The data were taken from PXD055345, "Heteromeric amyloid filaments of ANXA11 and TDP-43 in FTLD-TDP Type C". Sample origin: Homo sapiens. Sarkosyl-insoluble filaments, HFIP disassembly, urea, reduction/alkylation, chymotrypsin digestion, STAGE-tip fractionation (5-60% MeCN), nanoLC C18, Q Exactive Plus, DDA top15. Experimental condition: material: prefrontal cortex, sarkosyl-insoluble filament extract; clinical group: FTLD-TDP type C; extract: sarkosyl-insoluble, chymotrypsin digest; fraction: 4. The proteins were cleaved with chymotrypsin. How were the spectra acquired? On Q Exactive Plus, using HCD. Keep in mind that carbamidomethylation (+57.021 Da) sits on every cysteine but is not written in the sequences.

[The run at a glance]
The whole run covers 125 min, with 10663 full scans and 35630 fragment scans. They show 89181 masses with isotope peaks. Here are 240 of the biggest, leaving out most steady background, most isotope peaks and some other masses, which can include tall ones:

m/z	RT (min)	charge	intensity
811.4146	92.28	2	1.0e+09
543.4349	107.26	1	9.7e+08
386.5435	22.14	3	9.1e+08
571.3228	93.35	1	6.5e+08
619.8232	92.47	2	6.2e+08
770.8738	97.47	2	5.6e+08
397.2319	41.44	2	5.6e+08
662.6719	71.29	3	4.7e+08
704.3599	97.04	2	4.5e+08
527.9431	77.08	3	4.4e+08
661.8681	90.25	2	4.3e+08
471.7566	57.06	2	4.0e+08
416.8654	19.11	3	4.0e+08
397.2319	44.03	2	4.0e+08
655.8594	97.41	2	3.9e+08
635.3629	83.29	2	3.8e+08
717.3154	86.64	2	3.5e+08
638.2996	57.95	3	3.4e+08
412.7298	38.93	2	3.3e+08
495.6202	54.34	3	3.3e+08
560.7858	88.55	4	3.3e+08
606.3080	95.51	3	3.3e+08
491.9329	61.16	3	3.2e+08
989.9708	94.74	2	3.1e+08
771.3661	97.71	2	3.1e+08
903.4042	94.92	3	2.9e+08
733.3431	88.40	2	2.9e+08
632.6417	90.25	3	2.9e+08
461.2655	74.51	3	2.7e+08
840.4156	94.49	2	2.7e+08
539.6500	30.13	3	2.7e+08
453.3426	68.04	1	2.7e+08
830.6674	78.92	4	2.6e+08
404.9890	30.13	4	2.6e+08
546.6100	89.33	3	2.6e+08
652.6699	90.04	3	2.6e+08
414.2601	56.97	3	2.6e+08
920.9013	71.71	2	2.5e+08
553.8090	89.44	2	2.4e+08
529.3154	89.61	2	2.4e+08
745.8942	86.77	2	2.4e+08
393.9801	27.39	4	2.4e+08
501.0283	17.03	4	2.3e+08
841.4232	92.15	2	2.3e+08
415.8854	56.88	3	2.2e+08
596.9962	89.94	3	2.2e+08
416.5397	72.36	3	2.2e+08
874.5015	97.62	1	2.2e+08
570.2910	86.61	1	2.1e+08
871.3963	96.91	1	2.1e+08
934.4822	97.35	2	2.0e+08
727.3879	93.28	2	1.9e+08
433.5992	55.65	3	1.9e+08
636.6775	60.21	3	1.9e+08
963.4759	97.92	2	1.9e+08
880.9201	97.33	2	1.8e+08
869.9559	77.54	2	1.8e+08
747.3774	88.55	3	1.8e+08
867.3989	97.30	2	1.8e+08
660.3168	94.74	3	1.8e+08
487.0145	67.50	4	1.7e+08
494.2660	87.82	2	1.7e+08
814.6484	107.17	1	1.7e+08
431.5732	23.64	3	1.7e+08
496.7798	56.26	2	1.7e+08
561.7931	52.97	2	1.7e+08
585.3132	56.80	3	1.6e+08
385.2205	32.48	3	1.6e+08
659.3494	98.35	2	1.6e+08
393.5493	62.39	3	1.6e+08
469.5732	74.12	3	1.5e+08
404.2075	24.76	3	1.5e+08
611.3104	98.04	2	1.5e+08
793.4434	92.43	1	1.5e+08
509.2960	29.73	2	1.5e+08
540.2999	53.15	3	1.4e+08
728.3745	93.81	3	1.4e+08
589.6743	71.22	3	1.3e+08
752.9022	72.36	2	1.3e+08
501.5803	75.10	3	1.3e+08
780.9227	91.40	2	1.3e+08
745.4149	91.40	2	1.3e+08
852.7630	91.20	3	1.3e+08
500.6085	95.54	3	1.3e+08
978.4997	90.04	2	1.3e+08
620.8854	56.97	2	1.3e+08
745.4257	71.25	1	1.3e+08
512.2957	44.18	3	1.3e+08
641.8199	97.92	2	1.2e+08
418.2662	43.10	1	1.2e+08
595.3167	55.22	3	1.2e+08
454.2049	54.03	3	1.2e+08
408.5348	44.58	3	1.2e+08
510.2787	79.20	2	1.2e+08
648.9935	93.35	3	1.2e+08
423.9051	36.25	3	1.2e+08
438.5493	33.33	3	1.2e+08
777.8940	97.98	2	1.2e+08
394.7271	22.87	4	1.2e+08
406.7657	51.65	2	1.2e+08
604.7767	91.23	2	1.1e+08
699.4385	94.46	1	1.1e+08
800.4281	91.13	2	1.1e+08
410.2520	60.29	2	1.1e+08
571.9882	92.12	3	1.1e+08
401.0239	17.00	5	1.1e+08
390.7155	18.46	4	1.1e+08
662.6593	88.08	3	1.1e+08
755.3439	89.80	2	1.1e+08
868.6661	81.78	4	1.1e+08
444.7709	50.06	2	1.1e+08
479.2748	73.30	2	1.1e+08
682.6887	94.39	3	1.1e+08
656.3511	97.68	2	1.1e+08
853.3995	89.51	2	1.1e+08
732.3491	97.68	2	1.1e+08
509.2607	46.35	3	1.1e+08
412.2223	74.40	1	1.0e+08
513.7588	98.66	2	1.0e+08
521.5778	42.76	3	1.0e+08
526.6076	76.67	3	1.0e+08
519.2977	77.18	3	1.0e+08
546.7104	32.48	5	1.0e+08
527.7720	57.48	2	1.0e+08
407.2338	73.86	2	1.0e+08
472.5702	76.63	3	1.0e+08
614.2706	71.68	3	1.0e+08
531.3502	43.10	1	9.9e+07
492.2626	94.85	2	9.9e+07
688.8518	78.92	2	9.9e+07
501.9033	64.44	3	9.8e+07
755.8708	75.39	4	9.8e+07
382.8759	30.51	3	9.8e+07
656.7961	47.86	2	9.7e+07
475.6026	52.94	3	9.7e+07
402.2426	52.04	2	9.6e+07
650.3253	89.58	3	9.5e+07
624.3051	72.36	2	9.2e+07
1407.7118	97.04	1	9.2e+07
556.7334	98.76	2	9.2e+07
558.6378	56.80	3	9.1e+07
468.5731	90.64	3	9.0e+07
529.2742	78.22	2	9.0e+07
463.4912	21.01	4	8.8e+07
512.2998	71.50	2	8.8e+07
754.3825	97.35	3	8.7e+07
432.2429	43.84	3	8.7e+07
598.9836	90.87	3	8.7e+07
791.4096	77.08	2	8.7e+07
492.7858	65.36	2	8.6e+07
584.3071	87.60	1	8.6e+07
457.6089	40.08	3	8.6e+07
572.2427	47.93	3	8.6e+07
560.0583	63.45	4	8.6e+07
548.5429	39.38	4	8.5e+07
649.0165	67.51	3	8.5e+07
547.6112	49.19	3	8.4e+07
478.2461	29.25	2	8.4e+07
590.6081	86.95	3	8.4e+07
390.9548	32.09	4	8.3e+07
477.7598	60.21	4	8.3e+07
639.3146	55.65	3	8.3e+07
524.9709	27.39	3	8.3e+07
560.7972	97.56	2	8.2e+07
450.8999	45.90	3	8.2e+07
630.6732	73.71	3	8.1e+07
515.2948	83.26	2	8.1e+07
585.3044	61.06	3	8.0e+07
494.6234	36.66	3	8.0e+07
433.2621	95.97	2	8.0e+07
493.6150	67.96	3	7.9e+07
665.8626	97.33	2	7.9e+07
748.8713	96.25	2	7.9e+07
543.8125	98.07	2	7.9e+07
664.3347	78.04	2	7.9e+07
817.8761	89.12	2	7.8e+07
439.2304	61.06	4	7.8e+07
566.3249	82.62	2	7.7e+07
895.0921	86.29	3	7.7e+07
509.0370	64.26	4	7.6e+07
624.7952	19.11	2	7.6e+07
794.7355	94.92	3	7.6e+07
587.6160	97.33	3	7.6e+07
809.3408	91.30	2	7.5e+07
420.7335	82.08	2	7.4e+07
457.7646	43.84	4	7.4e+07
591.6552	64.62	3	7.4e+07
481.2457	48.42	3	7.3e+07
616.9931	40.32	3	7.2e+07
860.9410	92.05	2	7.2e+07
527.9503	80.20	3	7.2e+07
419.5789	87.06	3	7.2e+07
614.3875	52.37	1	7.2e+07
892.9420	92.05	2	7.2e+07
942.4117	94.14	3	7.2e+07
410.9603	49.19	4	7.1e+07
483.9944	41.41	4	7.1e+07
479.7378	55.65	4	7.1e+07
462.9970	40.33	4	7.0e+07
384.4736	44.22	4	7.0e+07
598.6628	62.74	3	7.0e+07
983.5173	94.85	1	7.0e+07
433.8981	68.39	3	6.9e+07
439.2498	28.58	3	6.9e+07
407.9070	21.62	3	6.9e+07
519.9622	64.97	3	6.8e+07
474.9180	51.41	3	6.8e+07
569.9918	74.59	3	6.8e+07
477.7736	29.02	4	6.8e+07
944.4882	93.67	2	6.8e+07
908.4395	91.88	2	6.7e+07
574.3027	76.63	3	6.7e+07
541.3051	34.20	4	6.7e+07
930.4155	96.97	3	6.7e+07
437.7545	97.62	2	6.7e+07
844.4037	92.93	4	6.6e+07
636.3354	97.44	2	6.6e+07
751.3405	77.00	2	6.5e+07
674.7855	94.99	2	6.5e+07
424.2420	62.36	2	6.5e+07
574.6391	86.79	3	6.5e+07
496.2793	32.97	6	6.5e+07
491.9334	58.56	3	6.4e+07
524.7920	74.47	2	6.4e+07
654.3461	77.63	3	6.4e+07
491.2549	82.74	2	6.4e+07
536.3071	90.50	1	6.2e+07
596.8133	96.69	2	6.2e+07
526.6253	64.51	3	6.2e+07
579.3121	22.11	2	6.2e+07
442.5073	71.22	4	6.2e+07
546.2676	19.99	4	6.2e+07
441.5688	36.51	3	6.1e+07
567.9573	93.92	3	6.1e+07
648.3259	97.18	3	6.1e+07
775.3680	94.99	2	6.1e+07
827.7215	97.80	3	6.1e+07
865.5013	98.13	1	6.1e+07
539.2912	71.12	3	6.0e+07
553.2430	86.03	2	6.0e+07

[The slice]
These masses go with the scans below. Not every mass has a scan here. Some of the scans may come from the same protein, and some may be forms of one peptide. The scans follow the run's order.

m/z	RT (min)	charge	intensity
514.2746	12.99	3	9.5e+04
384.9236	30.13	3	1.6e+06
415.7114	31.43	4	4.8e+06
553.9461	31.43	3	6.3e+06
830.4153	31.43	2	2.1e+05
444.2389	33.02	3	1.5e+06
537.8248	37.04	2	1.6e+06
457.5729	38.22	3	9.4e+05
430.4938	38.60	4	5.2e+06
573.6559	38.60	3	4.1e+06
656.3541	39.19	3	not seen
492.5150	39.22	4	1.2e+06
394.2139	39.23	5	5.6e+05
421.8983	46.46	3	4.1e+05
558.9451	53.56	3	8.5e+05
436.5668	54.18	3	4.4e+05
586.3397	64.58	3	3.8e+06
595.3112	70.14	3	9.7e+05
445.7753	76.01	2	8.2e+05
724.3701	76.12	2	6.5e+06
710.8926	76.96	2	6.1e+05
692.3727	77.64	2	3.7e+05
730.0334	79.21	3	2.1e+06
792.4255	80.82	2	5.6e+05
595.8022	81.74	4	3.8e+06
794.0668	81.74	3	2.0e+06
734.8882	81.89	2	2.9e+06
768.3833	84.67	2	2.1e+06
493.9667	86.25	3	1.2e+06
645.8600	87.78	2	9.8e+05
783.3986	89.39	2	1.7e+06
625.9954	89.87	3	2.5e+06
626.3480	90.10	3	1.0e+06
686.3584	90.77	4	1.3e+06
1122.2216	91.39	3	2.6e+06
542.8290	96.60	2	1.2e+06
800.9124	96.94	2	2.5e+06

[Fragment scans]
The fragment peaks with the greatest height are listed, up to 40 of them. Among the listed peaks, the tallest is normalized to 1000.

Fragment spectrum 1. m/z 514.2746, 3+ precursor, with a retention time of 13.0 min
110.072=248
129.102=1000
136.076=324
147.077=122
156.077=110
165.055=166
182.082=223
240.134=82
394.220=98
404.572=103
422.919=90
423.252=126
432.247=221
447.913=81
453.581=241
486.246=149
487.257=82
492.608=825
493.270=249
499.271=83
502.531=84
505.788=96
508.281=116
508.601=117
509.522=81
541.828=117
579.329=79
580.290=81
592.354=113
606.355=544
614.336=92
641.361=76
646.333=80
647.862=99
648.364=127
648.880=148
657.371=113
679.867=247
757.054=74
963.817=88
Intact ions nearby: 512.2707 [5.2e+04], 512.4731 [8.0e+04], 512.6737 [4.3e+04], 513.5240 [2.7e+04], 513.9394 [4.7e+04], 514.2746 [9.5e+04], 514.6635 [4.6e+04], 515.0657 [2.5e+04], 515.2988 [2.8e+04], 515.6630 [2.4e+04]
Shortlist: no reliable match

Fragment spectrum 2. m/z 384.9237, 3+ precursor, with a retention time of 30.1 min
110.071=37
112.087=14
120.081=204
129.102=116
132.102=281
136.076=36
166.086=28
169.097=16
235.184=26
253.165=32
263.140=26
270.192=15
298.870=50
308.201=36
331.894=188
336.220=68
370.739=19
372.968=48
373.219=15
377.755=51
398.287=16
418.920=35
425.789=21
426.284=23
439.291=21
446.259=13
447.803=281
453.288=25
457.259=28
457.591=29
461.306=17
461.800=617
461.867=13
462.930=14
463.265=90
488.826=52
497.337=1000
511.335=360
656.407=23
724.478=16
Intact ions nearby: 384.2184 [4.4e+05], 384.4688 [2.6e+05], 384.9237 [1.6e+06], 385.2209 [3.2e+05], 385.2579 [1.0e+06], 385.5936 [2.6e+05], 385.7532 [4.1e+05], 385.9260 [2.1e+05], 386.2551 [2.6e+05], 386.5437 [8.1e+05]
Shortlist:
#1 IRKVTRPAVL, probability 99%
Source protein: Rho guanine nucleotide exchange factor 2 (ARHGEF2, Q92974)
Fragment ions: 112.087: immonium R-NH3, 132.102: y1, 253.165: b2-NH3, 270.192: b2, 377.755: b6(2+), 398.287: b3, 426.284: b7(2+), 453.288: b8-NH3(2+), 461.800: b8(2+), 511.335: b9(2+), 656.407: y6

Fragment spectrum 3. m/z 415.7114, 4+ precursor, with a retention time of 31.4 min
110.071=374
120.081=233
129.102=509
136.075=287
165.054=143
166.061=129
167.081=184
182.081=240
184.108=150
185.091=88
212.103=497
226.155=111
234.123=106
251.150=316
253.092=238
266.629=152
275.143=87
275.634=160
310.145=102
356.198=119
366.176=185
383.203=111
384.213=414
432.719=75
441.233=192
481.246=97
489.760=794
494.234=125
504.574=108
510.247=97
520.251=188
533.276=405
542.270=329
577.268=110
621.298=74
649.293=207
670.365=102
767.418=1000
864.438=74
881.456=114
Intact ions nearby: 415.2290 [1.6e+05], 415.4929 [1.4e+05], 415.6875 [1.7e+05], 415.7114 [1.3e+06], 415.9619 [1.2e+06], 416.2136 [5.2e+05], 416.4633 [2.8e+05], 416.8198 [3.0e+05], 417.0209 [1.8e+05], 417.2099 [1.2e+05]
Shortlist:
#1 IHDQTSPNPKYRGF, probability 99%
Source protein: Tricarboxylate transport protein, mitochondrial (SLC25A1, P53007)
Fragment ions: 110.071: immonium H, 120.081: immonium F, 136.075: immonium Y, 167.081: internal SP-H2O, 184.108: internal PN-CO, 185.091: internal SP, 212.103: internal PN, 226.155: internal PK, 251.150: b2, 253.092: internal HD, 366.176: b3, 384.213: y6(2+), 432.719: y7-NH3(2+), 441.233: y7(2+), 481.246: y8-NH3(2+), 489.760: y8(2+), 494.234: b4, 533.276: y9(2+), 542.270: y4, 577.268: b5-H2O, 670.365: y5, 767.418: y6, 864.438: y7-NH3, 881.456: y7

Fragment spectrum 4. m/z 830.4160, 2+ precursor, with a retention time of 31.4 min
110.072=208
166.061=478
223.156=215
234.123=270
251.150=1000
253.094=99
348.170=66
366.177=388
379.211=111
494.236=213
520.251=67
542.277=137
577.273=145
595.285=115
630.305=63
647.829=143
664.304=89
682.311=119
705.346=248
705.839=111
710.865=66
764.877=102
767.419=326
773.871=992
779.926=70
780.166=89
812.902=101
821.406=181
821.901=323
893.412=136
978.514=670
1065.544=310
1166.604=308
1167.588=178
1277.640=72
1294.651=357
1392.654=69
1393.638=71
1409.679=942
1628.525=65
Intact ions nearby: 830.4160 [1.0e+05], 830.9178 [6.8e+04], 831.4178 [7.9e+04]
Same neutral mass as scan 3, in a different charge state and at about the same time. Shared peaks include that scan's b2, b3, b4, y4 and y6.
Shortlist:
#1 IHDQTSPNPKYRGF, probability 99%
Source protein: Tricarboxylate transport protein, mitochondrial (SLC25A1, P53007)
Fragment ions: 110.072: immonium H, 223.156: a2, 251.150: b2, 253.094: internal HD, 348.170: b3-H2O, 366.177: b3, 379.211: y3, 494.236: b4, 542.277: y4, 577.273: b5-H2O, 595.285: b5, 647.829: y11(2+), 664.304: b6-H2O, 682.311: b6, 705.346: y12(2+), 764.877: y13-H2O(2+), 767.419: y6, 773.871: y13(2+), 821.406: parent-H2O(2+), 821.901: parent-NH3(2+), 893.412: b8, 978.514: y8, 1065.544: y9, 1166.604: y10, 1277.640: y11-NH3, 1294.651: y11, 1392.654: y12-NH3, 1409.679: y12

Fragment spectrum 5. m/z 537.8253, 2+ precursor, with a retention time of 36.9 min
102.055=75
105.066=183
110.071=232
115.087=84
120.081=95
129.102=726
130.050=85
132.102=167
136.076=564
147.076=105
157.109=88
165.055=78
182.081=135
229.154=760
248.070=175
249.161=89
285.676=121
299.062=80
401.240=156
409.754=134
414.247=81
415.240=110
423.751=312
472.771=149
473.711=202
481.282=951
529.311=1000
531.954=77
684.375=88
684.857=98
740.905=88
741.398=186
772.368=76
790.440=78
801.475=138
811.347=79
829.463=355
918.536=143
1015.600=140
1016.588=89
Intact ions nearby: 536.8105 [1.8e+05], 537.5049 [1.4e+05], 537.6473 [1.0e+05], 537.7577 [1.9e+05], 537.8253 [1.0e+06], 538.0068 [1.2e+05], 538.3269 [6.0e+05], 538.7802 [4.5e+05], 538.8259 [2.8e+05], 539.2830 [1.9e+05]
Shortlist:
#1 RKERLYPL, probability 70%
#2 KERRYLPL, probability 20%
#3 RKERLPLY, probability 10%
More than one peptide fits the precursor and some of the fragments.
Source protein: Large ribosomal subunit protein uL29 (RPL35, P42766), if the peptide is right
Fragment ions (first sequence): 102.055: immonium E, 132.102: y1, 136.076: immonium Y, 229.154: y2, 285.676: b4(2+), 414.247: b3, 415.240: b6-NH3(2+), 423.751: b6(2+), 529.311: parent-NH3(2+), 790.440: y6, 829.463: b6-NH3, 918.536: y7

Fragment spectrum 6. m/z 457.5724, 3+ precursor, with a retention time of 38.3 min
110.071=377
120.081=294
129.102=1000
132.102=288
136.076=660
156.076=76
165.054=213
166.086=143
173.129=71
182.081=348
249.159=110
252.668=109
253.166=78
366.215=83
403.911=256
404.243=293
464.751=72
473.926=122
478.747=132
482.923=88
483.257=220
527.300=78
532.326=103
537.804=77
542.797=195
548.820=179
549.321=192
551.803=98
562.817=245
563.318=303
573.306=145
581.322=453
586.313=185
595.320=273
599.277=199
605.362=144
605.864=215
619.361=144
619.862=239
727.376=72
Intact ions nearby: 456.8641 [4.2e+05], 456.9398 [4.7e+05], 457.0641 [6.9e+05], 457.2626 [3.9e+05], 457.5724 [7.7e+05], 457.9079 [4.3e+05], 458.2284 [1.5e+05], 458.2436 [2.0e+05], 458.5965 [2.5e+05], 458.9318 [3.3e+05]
Shortlist:
#1 IRVYPERSTSY, probability 90%
Source protein: Serine/arginine-rich splicing factor 9 (SRSF9, Q13242)
Fragment ions: 136.076: immonium Y, 182.081: y1, 253.166: b2-NH3, 532.326: b4, 542.797: b9-H2O(2+), 551.803: b9(2+), 586.313: b10-H2O(2+), 595.320: b10(2+)

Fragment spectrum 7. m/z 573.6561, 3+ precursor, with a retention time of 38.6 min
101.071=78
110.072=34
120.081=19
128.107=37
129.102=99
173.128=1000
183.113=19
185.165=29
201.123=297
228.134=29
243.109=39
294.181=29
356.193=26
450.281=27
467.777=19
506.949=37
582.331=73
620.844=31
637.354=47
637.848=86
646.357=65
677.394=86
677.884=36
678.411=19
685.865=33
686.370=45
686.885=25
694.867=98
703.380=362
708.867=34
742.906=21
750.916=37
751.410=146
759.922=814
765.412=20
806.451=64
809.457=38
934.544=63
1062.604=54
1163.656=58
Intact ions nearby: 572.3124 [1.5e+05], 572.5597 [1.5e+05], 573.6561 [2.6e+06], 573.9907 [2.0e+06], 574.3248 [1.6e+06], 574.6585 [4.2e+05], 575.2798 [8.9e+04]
Shortlist:
#1 TVINQTQKENLRKF, probability 99%
Source protein: Large ribosomal subunit protein uL29 (RPL35, P42766)
Fragment ions: 101.071: immonium Q, 120.081: immonium F, 173.128: a2, 183.113: b2-H2O, 201.123: b2, 228.134: internal IN, 243.109: internal NQ, 294.181: y2, 356.193: internal INQ, 450.281: y3, 467.777: y7(2+), 506.949: y12(3+), 582.331: y9(2+), 637.354: y10-H2O(2+), 637.848: y10-NH3(2+), 646.357: y10(2+), 694.867: y11-NH3(2+), 703.380: y11(2+), 750.916: y12-H2O(2+), 751.410: y12-NH3(2+), 759.922: y12(2+), 806.451: y6, 809.457: y13(2+), 934.544: y7, 1062.604: y8, 1163.656: y9

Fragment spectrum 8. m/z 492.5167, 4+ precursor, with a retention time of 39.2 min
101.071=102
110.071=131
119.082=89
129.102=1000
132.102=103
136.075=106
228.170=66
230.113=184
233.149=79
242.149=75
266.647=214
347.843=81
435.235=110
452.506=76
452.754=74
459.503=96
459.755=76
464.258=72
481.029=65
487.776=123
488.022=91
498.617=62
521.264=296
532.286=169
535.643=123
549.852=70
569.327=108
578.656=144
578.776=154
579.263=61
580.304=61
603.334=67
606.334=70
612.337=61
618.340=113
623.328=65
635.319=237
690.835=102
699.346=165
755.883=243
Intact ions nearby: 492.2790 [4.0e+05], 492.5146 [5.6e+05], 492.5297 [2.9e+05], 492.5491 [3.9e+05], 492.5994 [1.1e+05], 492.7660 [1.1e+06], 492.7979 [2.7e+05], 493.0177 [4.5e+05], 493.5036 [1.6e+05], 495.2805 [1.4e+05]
Shortlist:
#1 VKTQLQLDERSHPPRY, probability 99%
Source protein: Tricarboxylate transport protein, mitochondrial (SLC25A1, P53007)
Fragment ions: 101.071: immonium Q, 110.071: immonium H, 136.075: immonium Y, 228.170: b2, 230.113: internal TQ, 242.149: internal QL, 266.647: y4(2+), 347.843: y8(3+), 435.235: y3, 521.264: y8(2+), 532.286: y4, 578.776: y9(2+), 606.334: b10(2+), 623.328: y15(3+), 635.319: y10(2+), 690.835: y11-NH3(2+), 699.346: y11(2+), 755.883: y12(2+)

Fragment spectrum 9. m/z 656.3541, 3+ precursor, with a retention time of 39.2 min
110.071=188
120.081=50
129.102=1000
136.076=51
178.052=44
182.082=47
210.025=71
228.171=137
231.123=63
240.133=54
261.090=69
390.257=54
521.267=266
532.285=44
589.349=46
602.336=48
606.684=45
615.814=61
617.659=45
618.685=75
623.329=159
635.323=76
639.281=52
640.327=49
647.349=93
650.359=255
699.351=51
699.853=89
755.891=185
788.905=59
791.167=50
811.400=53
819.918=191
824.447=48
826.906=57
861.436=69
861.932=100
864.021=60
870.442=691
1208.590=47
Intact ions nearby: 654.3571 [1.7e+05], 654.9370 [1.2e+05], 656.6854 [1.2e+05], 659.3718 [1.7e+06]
Same neutral mass as scan 8, in a different charge state and at about the same time. The peaks in common include that scan's b2, y4, y8(2+), y10(2+), y11(2+), y12(2+) and y15(3+).
Shortlist:
#1 VKTQLQLDERSHPPRY, probability 99%
Source protein: Tricarboxylate transport protein, mitochondrial (SLC25A1, P53007)
Fragment ions: 110.071: immonium H, 136.076: immonium Y, 182.082: y1, 228.171: b2, 521.267: y8(2+), 532.285: y4, 623.329: y15(3+), 635.323: y10(2+), 699.351: y11(2+), 755.891: y12(2+), 819.918: y13(2+), 861.436: y14-H2O(2+), 861.932: y14-NH3(2+), 870.442: y14(2+)

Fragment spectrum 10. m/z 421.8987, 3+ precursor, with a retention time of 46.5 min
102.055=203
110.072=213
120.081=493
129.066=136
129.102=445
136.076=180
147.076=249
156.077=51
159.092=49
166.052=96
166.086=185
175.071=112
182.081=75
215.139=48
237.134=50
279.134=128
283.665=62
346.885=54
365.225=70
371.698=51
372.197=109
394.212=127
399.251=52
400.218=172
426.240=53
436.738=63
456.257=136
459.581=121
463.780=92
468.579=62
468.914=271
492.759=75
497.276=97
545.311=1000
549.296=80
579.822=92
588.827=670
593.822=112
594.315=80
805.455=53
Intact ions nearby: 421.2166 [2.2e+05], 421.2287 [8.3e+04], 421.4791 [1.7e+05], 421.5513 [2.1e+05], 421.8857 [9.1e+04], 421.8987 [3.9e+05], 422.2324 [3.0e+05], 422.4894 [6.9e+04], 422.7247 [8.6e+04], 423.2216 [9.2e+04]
Shortlist:
#1 SSGARGTVRLPY, probability 99%
Source protein: Sodium/calcium exchanger 2 (SLC8A2, Q9UPR5)
Fragment ions: 129.066: internal GA, 136.076: immonium Y, 147.076: a2, 175.071: b2, 182.081: y1, 279.134: y2, 372.197: internal SGAR, 436.738: b9(2+), 545.311: y10(2+), 579.822: y11-H2O(2+), 588.827: y11(2+), 805.455: y7

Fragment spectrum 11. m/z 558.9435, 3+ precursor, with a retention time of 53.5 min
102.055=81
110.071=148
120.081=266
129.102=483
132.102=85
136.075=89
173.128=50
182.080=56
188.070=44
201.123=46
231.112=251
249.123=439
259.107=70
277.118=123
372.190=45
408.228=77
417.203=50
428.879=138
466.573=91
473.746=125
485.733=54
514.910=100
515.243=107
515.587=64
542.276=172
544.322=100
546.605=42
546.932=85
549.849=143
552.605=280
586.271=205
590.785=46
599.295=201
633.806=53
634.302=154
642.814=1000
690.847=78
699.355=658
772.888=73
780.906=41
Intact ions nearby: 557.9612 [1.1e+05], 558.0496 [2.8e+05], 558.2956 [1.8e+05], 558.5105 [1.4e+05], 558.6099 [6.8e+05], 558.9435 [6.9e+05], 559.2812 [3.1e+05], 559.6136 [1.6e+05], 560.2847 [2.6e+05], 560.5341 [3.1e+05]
Shortlist:
#1 EFLSNHMRDAQGRL via the M+1 peak, probability 99%
Source protein: Tricarboxylate transport protein, mitochondrial (SLC25A1, P53007)
Fragment ions: 102.055: a1, 110.071: immonium H, 120.081: immonium F, 132.102: y1, 173.128: internal LS-CO, 201.123: internal LS, 249.123: a2, 259.107: b2-H2O, 277.118: b2, 372.190: b3-H2O, 408.228: y7(2+), 428.879: y11(3+), 466.573: y12(3+), 473.746: y8(2+), 542.276: y9(2+), 544.322: y5, 552.605: parent-H2O(3+), 590.785: y10-NH3(2+), 599.295: y10(2+), 633.806: y11-H2O(2+), 634.302: y11-NH3(2+), 642.814: y11(2+), 690.847: y12-NH3(2+), 699.355: y12(2+), 772.888: y13(2+)

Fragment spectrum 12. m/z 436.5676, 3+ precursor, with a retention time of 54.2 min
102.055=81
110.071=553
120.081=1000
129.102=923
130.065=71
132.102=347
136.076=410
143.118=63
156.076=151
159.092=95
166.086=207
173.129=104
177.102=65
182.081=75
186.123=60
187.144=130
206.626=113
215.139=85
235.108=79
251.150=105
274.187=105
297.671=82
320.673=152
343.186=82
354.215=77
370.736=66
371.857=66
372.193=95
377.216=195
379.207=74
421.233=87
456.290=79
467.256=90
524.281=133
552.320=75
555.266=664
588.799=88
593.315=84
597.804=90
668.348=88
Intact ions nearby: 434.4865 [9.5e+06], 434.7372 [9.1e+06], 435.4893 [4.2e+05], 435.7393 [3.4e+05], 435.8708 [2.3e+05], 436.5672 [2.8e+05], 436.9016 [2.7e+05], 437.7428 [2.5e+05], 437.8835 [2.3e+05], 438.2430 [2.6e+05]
Shortlist:
#1 RWPDLHKNEL, probability 99%
Source protein: Mothers against decapentaplegic homolog 4 (SMAD4, Q13485)
Fragment ions: 102.055: immonium E, 110.071: immonium H, 132.102: y1, 159.092: immonium W, 320.673: y5(2+), 343.186: b2, 377.216: y6(2+), 467.256: b7(2+), 524.281: b8(2+), 555.266: b4, 588.799: b9(2+), 668.348: b5

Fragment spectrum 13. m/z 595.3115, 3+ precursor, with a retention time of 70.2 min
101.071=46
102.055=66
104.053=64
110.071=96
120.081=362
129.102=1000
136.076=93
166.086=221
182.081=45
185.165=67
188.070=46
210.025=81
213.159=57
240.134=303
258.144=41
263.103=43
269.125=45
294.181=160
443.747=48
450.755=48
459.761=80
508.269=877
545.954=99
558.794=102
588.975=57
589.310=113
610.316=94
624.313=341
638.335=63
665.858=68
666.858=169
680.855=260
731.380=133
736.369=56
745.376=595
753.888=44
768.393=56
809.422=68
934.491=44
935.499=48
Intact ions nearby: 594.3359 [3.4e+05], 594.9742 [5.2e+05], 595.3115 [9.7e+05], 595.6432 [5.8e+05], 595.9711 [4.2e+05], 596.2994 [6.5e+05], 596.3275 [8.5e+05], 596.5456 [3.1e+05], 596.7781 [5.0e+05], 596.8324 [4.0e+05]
Shortlist:
#1 ERPRVVYDTMIEKF via the M+1 peak, probability 99%
Source protein: Receptor-type tyrosine-protein phosphatase zeta (PTPRZ1, P23471)
Fragment ions: 102.055: a1, 104.053: immonium M, 120.081: immonium F, 136.076: immonium Y, 166.086: y1, 240.134: internal EK-H2O, 258.144: internal EK, 269.125: b2-NH3, 294.181: y2, 450.755: b7(2+), 508.269: b8(2+), 558.794: b9(2+), 588.975: parent-H2O(3+), 589.310: parent-H2O(3+) M+1, 624.313: b10(2+), 680.855: b11(2+), 736.369: b12-H2O(2+), 745.376: b12(2+), 768.393: y6, 809.422: b13(2+)

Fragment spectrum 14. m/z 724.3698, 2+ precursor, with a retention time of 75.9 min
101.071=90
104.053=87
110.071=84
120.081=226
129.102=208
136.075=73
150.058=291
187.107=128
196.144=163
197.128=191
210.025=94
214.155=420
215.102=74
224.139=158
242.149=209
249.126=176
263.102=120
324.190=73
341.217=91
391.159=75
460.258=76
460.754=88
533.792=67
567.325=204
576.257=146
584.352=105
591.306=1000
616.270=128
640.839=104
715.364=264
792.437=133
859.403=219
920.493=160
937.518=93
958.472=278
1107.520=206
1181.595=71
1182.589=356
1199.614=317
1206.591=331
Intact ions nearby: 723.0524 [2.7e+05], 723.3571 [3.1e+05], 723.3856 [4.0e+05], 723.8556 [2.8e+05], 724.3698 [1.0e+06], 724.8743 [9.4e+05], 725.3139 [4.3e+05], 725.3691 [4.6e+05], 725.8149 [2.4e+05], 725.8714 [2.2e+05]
Shortlist:
#1 QLVSRPQQFDVM, probability 90%
Fragment ions: 101.071: a1, 104.053: immonium M, 120.081: immonium F, 150.058: y1, 187.107: internal VS, 214.155: a2, 215.102: internal DV, 224.139: b2-H2O, 242.149: b2, 249.126: y2, 263.102: internal FD, 324.190: b3-NH3, 341.217: b3, 391.159: internal QFD, 460.258: b8-H2O(2+), 460.754: b8-NH3(2+), 533.792: b9-H2O(2+), 567.325: b5-NH3, 584.352: b5, 591.306: b10-H2O(2+), 616.270: internal PQQFD, 640.839: b11-H2O(2+), 715.364: parent-H2O(2+), 792.437: b7-NH3, 920.493: b8-NH3, 937.518: b8, 1107.520: y9, 1181.595: b10-H2O, 1182.589: b10-NH3, 1199.614: b10, 1206.591: y10

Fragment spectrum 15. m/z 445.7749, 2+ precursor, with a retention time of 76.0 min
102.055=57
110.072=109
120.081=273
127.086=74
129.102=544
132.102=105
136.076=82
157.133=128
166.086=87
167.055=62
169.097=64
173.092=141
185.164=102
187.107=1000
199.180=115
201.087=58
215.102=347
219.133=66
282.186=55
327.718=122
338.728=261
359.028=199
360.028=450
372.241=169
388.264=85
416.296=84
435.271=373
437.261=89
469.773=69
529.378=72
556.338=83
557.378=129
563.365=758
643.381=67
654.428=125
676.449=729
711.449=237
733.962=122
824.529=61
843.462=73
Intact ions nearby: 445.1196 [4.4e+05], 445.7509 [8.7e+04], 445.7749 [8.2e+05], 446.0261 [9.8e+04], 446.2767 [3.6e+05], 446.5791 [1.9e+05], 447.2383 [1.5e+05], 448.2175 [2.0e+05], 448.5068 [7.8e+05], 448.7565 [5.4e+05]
Shortlist:
#1 DVIKIRF, probability 95%
Source protein: Mitochondrial thiamine pyrophosphate carrier (SLC25A19, Q9HC21)
Fragment ions: 120.081: immonium F, 166.086: y1, 187.107: a2, 215.102: b2, 282.186: y4(2+), 338.728: y5(2+), 388.264: y6(2+), 435.271: y3, 437.261: parent-NH3(2+), 563.365: y4, 676.449: y5

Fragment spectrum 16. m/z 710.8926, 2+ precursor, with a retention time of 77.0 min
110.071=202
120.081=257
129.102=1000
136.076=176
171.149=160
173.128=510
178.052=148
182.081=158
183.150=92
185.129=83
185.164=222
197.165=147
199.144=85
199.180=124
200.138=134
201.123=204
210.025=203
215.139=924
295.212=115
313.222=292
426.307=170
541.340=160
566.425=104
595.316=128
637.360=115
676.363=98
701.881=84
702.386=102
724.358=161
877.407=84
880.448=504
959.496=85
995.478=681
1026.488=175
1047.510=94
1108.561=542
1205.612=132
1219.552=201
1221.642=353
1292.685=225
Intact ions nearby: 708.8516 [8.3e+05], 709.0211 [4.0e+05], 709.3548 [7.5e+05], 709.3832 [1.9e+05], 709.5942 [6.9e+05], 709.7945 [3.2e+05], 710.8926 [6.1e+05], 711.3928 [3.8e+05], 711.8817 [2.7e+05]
Shortlist:
#1 KAIIDGVESVSRF, probability 99%
Source protein: Receptor-type tyrosine-protein phosphatase zeta (PTPRZ1, P23471)
Fragment ions: 120.081: immonium F, 185.129: internal AI, 200.138: b2, 295.212: b3-H2O, 313.222: b3, 426.307: b4, 541.340: b5, 595.316: y5, 701.881: parent-H2O(2+), 702.386: parent-NH3(2+), 724.358: y6, 880.448: y8, 995.478: y9, 1108.561: y10, 1221.642: y11, 1292.685: y12

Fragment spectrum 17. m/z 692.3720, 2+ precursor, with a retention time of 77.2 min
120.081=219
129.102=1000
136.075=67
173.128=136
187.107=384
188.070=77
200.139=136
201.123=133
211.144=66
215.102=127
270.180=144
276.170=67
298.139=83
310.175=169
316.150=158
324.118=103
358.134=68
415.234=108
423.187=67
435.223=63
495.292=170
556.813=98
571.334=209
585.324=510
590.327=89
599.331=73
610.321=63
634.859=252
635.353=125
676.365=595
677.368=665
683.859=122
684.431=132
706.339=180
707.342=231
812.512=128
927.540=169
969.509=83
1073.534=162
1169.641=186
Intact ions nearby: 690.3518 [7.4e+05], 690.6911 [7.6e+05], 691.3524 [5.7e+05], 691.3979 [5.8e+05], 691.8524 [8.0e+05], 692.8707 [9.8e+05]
Shortlist:
#1 DVGGQDKIRPLW, probability 99%
Source protein: ADP-ribosylation factor 1 (ARF1, P84077) (or a close relative)
Fragment ions: 187.107: a2, 215.102: b2, 358.134: internal GGQD, 415.234: y3, 556.813: y9(2+), 571.334: y4, 585.324: y10(2+), 590.327: b11(2+), 634.859: y11(2+), 683.859: parent-NH3(2+), 812.512: y6, 927.540: y7, 969.509: b9, 1169.641: y10

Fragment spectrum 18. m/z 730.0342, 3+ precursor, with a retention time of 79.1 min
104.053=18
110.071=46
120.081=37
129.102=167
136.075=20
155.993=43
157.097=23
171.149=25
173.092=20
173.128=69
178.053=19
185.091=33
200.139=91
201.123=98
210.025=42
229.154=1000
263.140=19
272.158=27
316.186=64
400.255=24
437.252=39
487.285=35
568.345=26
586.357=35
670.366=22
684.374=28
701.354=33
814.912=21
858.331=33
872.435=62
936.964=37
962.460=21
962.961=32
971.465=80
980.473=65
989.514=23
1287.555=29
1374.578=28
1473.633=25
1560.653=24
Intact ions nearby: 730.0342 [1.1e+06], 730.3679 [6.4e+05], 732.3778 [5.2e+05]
Shortlist:
#1 SLAKSVSTTNIAGHFNDESPL, probability 99%
Source protein: Rho guanine nucleotide exchange factor 2 (ARHGEF2, Q92974)
Fragment ions: 110.071: immonium H, 120.081: immonium F, 157.097: internal SP-CO, 173.128: a2, 185.091: internal SP, 200.139: internal AK, 201.123: b2, 229.154: y2, 272.158: b3, 316.186: y3, 400.255: b4, 487.285: b5, 568.345: b6-H2O, 586.357: b6, 684.374: b14(2+), 814.912: b16(2+), 872.435: b17(2+), 936.964: b18(2+), 971.465: b19-H2O(2+), 980.473: b19(2+), 989.514: b10

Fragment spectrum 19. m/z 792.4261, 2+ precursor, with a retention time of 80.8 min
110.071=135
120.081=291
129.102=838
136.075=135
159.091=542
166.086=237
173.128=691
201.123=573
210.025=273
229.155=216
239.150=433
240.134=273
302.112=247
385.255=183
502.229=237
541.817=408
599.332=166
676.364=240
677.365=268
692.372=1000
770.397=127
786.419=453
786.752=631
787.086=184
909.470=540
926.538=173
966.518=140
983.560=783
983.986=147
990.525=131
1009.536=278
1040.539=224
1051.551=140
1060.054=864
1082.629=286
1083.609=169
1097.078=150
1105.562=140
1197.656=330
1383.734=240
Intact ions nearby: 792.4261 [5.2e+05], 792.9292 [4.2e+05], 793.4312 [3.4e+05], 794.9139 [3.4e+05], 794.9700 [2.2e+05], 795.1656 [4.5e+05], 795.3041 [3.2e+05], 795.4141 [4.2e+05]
Shortlist:
#1 TVWDVGGQDKIRPL, probability 99%
Source protein: ADP-ribosylation factor 1 (ARF1, P84077) (or a close relative)
Fragment ions: 159.091: immonium W, 173.128: a2, 201.123: b2, 229.155: y2, 302.112: internal WD, 385.255: y3, 502.229: b4, 541.817: y10(2+), 599.332: y11(2+), 692.372: y12(2+), 926.538: y8, 983.560: y9, 1082.629: y10, 1197.656: y11, 1383.734: y12

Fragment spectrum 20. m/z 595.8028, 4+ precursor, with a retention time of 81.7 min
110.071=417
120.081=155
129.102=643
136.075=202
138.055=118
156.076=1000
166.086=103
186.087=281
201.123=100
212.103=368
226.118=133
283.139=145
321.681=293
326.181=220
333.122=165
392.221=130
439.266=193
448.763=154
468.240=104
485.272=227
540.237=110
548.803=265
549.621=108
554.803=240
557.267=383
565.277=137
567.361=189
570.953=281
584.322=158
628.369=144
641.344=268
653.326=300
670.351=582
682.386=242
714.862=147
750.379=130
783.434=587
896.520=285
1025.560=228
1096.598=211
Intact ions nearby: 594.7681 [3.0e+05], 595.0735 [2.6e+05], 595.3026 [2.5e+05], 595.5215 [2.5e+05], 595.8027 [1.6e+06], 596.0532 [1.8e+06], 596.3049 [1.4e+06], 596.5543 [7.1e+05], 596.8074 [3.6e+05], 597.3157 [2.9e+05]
Shortlist:
#1 ANKQDLPNAM(ox)NAAEITDKLGLH, probability 99%
Source protein: ADP-ribosylation factor 1 (ARF1, P84077) (or a close relative)
Fragment ions: 110.071: immonium H, 156.076: y1, 186.087: b2, 212.103: internal PN, 283.139: internal PNA, 326.181: y3, 333.122: internal NAM(ox), 392.221: y7(2+), 439.266: y4, 448.763: y8(2+), 485.272: internal KQDL, 540.237: b5-NH3, 548.803: y10(2+), 557.267: b5, 567.361: y5, 570.953: y16(3+), 584.322: y11(2+), 641.344: y12(2+), 653.326: b6-NH3, 670.351: b6, 682.386: y6, 714.862: y13(2+), 750.379: y14(2+), 783.434: y7, 896.520: y8, 1025.560: y9, 1096.598: y10

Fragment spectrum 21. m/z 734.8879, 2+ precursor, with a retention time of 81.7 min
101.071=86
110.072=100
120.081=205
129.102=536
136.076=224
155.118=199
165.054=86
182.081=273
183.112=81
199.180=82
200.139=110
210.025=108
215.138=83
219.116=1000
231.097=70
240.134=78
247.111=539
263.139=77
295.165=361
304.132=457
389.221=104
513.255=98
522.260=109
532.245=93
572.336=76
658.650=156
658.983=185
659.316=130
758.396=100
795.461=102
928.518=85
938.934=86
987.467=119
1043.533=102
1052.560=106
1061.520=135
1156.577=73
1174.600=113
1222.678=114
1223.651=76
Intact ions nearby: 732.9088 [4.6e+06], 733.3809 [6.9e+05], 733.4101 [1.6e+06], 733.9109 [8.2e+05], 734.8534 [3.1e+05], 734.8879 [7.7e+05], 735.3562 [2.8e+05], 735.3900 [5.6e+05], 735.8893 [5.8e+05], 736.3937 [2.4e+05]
Shortlist:
#1 M(ox)VGLDAAGKTTILY, probability 99%
Source protein: ADP-ribosylation factor 1 (ARF1, P84077) (or a close relative)
Fragment ions: 136.076: immonium Y, 182.081: y1, 183.112: b2-CH4SO, 215.138: internal TI, 219.116: a2, 240.134: b3-CH4SO, 247.111: b2, 295.165: y2, 304.132: b3, 522.260: b11-H2O(2+), 532.245: b5, 795.461: y7, 1052.560: y10, 1061.520: b11

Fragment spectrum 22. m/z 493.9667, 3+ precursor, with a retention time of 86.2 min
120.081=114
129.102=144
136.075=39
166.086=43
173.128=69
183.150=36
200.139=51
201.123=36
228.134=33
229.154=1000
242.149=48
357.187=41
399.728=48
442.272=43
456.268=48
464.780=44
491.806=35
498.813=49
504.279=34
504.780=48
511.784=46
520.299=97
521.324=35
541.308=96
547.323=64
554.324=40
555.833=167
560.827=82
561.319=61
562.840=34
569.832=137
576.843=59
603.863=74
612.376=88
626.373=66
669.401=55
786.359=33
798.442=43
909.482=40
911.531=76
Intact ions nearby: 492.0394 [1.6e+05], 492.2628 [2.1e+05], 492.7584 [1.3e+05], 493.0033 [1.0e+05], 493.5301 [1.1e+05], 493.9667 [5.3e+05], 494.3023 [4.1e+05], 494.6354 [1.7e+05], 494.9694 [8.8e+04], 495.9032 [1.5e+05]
Shortlist:
#1 AERIAKEIQVIPL, probability 99%
Source protein: Inositol monophosphatase 1 (IMPA1, P29218)
Fragment ions: 200.139: internal AK, 228.134: internal QV, 229.154: y2, 242.149: internal IQ, 357.187: b3, 399.728: b7(2+), 456.268: b8(2+), 511.784: b9-NH3(2+), 520.299: b9(2+), 541.308: b5, 560.827: b10-H2O(2+), 561.319: b10-NH3(2+), 569.832: b10(2+), 626.373: b11(2+), 669.401: b6, 798.442: b7, 911.531: b8

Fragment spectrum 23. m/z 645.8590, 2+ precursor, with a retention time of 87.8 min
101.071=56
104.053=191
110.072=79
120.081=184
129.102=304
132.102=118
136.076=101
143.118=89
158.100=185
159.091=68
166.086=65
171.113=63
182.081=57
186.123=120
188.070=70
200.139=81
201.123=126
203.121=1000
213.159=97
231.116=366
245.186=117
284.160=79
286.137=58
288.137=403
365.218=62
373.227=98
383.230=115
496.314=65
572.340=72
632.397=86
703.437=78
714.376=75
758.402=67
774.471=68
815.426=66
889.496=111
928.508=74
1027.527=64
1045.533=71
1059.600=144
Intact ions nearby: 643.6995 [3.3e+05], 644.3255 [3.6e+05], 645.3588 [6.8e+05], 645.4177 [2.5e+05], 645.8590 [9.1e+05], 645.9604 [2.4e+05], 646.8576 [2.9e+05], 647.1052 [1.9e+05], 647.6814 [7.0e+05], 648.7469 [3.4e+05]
Shortlist:
#1 MVGLDAAGKTTIL via the M+1 peak, probability 99%
Source protein: ADP-ribosylation factor 1 (ARF1, P84077) (or a close relative)
Fragment ions: 104.053: immonium M, 132.102: y1, 143.118: internal GL-CO, 171.113: internal GL, 186.123: internal GK, 203.121: a2, 231.116: b2, 245.186: y2, 286.137: internal GLD, 288.137: b3, 632.397: y6, 703.437: y7, 774.471: y8, 889.496: y9, 1027.527: b11-H2O, 1045.533: b11, 1059.600: y11

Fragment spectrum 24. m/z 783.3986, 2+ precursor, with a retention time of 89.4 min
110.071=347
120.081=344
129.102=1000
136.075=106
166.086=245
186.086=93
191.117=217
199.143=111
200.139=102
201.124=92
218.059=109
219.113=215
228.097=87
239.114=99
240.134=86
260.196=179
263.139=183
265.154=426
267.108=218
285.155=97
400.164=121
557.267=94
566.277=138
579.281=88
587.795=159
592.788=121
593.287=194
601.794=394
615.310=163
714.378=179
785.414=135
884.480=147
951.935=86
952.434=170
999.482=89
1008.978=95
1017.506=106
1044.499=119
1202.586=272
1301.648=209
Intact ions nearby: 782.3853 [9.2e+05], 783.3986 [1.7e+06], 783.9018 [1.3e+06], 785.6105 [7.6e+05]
Shortlist:
#1 GCTVGLKDSVNAVVF, probability 90%
Source protein: Sodium/calcium exchanger 2 (SLC8A2, Q9UPR5)
Fragment ions: 120.081: immonium F, 166.086: y1, 218.059: b2, 265.154: y2, 285.155: internal VNA, 400.164: b4-H2O, 557.267: b11-H2O(2+), 566.277: b11(2+), 592.788: b12-H2O(2+), 593.287: b12-NH3(2+), 601.794: b12(2+), 999.482: b10-H2O, 1017.506: b10, 1202.586: b12, 1301.648: b13

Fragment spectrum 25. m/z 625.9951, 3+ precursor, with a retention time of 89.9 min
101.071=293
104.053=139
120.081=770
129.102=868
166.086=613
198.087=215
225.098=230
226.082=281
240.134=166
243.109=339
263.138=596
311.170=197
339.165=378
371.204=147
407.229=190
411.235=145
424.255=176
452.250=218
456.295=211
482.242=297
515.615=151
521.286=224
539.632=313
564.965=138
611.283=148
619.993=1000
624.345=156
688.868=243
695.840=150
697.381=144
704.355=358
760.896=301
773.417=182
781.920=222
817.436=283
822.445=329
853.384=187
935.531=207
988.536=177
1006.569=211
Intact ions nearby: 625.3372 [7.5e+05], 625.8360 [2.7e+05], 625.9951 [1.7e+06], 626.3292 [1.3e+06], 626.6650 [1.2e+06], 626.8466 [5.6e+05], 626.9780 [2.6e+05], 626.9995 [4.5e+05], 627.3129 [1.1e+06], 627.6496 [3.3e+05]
Shortlist:
#1 QNLIVRDIANQEKGMF, probability 90%
Source protein: Rho guanine nucleotide exchange factor 2 (ARHGEF2, Q92974)
Fragment ions: 101.071: a1, 104.053: immonium M, 120.081: immonium F, 166.086: y1, 225.098: b2-H2O, 226.082: b2-NH3, 243.109: b2, 339.165: b3-NH3, 371.204: internal VRD, 411.235: b7-H2O(2+), 452.250: b4-NH3, 482.242: y4, 611.283: y5, 619.993: parent-H2O(3+), 624.345: b11-H2O(2+), 688.868: b12-H2O(2+), 695.840: y12-NH3(2+), 704.355: y12(2+), 760.896: y13(2+), 781.920: b14-NH3(2+), 817.436: y14(2+), 822.445: b7-NH3, 853.384: y7, 935.531: b8-NH3, 1006.569: b9-NH3

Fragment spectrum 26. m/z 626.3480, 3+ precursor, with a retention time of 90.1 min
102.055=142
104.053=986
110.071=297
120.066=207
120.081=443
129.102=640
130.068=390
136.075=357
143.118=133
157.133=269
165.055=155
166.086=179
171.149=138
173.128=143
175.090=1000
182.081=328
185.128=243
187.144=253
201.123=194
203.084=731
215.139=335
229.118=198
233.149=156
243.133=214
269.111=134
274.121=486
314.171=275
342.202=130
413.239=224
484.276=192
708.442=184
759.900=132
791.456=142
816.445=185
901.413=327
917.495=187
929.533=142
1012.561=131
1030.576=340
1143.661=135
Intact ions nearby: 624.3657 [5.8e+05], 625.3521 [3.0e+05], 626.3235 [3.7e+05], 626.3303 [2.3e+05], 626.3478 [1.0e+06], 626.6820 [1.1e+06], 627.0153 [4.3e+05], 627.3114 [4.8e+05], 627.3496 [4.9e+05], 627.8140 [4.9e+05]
Shortlist:
#1 MAAIEVITSKEKEITIT, probability 90%
Source protein: Sodium/calcium exchanger 2 (SLC8A2, Q9UPR5)
Fragment ions: 102.055: y1-H2O, 104.053: immonium M, 120.066: y1, 175.090: a2, 203.084: b2, 215.139: y2-H2O, 233.149: y2, 274.121: b3, 314.171: internal AIE, 342.202: internal IEV, 413.239: internal AIEV, 816.445: y7-NH3, 1030.576: y9-H2O

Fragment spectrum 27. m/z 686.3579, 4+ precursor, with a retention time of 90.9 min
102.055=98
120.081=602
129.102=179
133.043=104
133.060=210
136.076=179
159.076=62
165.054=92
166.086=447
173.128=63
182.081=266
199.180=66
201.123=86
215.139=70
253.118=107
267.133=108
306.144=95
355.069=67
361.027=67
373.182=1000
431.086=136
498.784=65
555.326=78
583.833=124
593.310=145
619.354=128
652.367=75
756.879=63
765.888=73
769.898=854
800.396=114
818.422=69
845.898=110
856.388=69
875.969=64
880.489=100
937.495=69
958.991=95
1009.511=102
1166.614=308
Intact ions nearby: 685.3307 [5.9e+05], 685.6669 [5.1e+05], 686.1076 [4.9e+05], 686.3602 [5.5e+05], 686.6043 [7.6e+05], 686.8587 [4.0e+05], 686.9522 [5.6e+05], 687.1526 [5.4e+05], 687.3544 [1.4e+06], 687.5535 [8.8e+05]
Shortlist:
#1 RTDPRSGIIIGAEGDPPKSIELDGTF via the M+1 peak, probability 90%
Source protein: Sodium/calcium exchanger 2 (SLC8A2, Q9UPR5)
Fragment ions: 102.055: immonium E, 120.081: immonium F, 159.076: internal GT, 166.086: y1, 173.128: internal SI-CO, 201.123: internal SI, 267.133: y2, 306.144: y3-H2O, 373.182: b3, 498.784: b9(2+), 555.326: b10(2+), 583.833: b11(2+), 593.310: y11-H2O(2+), 619.354: b12(2+), 652.367: internal PPKSIE, 769.898: b15(2+), 818.422: b16(2+), 1009.511: y9

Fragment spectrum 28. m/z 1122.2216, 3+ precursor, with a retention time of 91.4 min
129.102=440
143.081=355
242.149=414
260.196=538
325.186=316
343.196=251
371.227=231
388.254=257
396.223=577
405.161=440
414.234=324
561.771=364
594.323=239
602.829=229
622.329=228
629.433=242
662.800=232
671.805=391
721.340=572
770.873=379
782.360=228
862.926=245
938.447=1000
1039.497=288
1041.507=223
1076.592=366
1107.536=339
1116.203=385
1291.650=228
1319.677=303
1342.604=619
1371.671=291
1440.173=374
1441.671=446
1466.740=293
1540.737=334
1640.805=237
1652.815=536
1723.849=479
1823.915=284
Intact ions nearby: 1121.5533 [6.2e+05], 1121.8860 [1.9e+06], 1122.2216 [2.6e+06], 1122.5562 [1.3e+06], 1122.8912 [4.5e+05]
Shortlist:
#1 CPTTIRSHFQHVFLVVRAHTPCTPHTTY via the M+1 peak, probability 40%
Source protein: Signal-induced proliferation-associated protein 1 (SIPA1, Q96FS4), if the peptide is right
Fragment ions: 721.340: y12(2+), 770.873: y13(2+), 1441.671: y12, 1540.737: y13

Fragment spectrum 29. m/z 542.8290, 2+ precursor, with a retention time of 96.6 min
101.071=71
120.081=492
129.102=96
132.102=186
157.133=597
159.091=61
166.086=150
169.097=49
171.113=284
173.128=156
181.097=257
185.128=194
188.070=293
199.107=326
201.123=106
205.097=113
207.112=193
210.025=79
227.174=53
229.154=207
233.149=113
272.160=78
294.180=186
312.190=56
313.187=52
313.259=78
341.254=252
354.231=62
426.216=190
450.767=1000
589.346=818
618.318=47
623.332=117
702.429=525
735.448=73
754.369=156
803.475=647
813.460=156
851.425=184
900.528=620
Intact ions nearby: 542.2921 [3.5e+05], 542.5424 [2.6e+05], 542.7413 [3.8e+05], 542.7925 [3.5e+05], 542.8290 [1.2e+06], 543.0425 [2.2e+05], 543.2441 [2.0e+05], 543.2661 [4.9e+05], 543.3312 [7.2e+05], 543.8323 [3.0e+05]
Shortlist:
#1 ALPTLPRGLF, probability 99%
Source protein: Rho guanine nucleotide exchange factor 2 (ARHGEF2, Q92974)
Fragment ions: 120.081: immonium F, 157.133: a2, 166.086: y1, 171.113: internal GL, 181.097: internal PT-H2O, 185.128: b2, 199.107: internal PT, 294.180: internal LPT-H2O, 312.190: internal LPT, 450.767: y8(2+), 589.346: y5, 702.429: y6, 803.475: y7, 900.528: y8

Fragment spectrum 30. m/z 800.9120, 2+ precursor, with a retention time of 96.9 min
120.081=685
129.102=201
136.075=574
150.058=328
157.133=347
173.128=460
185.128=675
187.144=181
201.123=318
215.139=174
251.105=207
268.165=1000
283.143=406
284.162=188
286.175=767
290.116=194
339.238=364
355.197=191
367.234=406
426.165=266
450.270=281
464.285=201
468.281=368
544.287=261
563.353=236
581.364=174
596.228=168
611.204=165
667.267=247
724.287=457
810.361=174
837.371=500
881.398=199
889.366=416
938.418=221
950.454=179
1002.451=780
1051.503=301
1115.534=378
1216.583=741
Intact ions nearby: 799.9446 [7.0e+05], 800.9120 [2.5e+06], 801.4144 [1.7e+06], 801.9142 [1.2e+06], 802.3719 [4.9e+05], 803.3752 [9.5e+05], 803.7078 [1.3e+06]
Shortlist:
#1 LATVTILDDDHAGIF, probability 99%
Source protein: Sodium/calcium exchanger 2 (SLC8A2, Q9UPR5)
Fragment ions: 120.081: immonium F, 157.133: a2, 173.128: internal TV-CO, 185.128: b2, 187.144: internal TI-CO, 201.123: internal TV, 215.139: internal TI, 268.165: b3-H2O, 286.175: b3, 367.234: b4-H2O, 468.281: b5-H2O, 544.287: y5, 581.364: b6-H2O, 889.366: y8, 1002.451: y9, 1115.534: y10, 1216.583: y11

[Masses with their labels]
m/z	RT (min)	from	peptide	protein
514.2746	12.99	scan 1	unlabelled	-
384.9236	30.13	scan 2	IRKVTRPAVL	ARHGEF2
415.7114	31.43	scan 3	IHDQTSPNPKYRGF	SLC25A1
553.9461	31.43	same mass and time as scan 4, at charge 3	IHDQTSPNPKYRGF	SLC25A1
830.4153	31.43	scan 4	IHDQTSPNPKYRGF	SLC25A1
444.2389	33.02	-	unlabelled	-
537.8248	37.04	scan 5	RKERLYPL (uncertain)	RPL35, if the peptide is right
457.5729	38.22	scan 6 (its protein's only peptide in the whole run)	IRVYPERSTSY	SRSF9 (rests on one peptide)
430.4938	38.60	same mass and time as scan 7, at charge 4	TVINQTQKENLRKF	RPL35
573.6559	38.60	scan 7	TVINQTQKENLRKF	RPL35
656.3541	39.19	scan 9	VKTQLQLDERSHPPRY	SLC25A1
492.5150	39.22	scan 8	VKTQLQLDERSHPPRY	SLC25A1
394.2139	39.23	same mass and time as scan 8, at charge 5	VKTQLQLDERSHPPRY	SLC25A1
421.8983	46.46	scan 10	SSGARGTVRLPY	SLC8A2
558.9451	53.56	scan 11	EFLSNHMRDAQGRL via the M+1 peak	SLC25A1
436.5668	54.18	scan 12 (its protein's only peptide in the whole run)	RWPDLHKNEL	SMAD4 (rests on one peptide)
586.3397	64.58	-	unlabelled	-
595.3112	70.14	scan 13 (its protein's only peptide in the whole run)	ERPRVVYDTMIEKF via the M+1 peak	PTPRZ1 (rests on one peptide)
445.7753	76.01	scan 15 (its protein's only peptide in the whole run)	DVIKIRF	SLC25A19 (rests on one peptide)
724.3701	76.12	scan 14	QLVSRPQQFDVM	-
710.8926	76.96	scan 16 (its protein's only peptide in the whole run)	KAIIDGVESVSRF	PTPRZ1 (rests on one peptide)
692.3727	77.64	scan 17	DVGGQDKIRPLW	ARF1 (or a close relative)
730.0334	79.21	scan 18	SLAKSVSTTNIAGHFNDESPL	ARHGEF2
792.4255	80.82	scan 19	TVWDVGGQDKIRPL	ARF1 (or a close relative)
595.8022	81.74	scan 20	ANKQDLPNAM(ox)NAAEITDKLGLH	ARF1 (or a close relative)
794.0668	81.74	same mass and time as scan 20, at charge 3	ANKQDLPNAM(ox)NAAEITDKLGLH	ARF1 (or a close relative)
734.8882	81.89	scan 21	M(ox)VGLDAAGKTTILY	ARF1 (or a close relative)
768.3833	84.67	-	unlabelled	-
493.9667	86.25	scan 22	AERIAKEIQVIPL	IMPA1
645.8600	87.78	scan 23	MVGLDAAGKTTIL via the M+1 peak	ARF1 (or a close relative)
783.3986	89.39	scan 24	GCTVGLKDSVNAVVF	SLC8A2
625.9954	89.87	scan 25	QNLIVRDIANQEKGMF	ARHGEF2
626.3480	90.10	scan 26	MAAIEVITSKEKEITIT	SLC8A2
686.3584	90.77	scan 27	RTDPRSGIIIGAEGDPPKSIELDGTF via the M+1 peak	SLC8A2
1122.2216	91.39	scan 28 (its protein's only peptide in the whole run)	CPTTIRSHFQHVFLVVRAHTPCTPHTTY via the M+1 peak (only a guess)	SIPA1, if the peptide is right (rests on one peptide)
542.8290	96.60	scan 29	ALPTLPRGLF	ARHGEF2
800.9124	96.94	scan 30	LATVTILDDDHAGIF	SLC8A2

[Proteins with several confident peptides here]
- Scans 2, 18, 25 and 29: 4 peptides of Rho guanine nucleotide exchange factor 2 (ARHGEF2, Q92974). These scans cover residues 145-165, 366-375, 524-539 and 632-641 of its 986 residues.
- Scans 3, 4, 8, 9 and 11: 3 peptides of Tricarboxylate transport protein, mitochondrial (SLC25A1, P53007). These scans cover residues 49-64, 106-119 and 151-164 of its 311 residues.
- Scans 10, 24, 26, 27 and 30: 5 peptides of Sodium/calcium exchanger 2 (SLC8A2, Q9UPR5). These scans cover residues 94-110, 261-286, 511-525, 548-559 and 774-788 of its 921 residues.
- Scans 13 and 16: 2 peptides of Receptor-type tyrosine-protein phosphatase zeta (PTPRZ1, P23471). These scans cover residues 194-206 and 333-346 of its 2315 residues.
- Scans 17, 19, 20, 21 and 23: 5 peptides of ADP-ribosylation factor 1 (ARF1, P84077). These scans cover residues 22-35, 64-78 and 125-146 of its 181 residues. Each could also come from a close relative.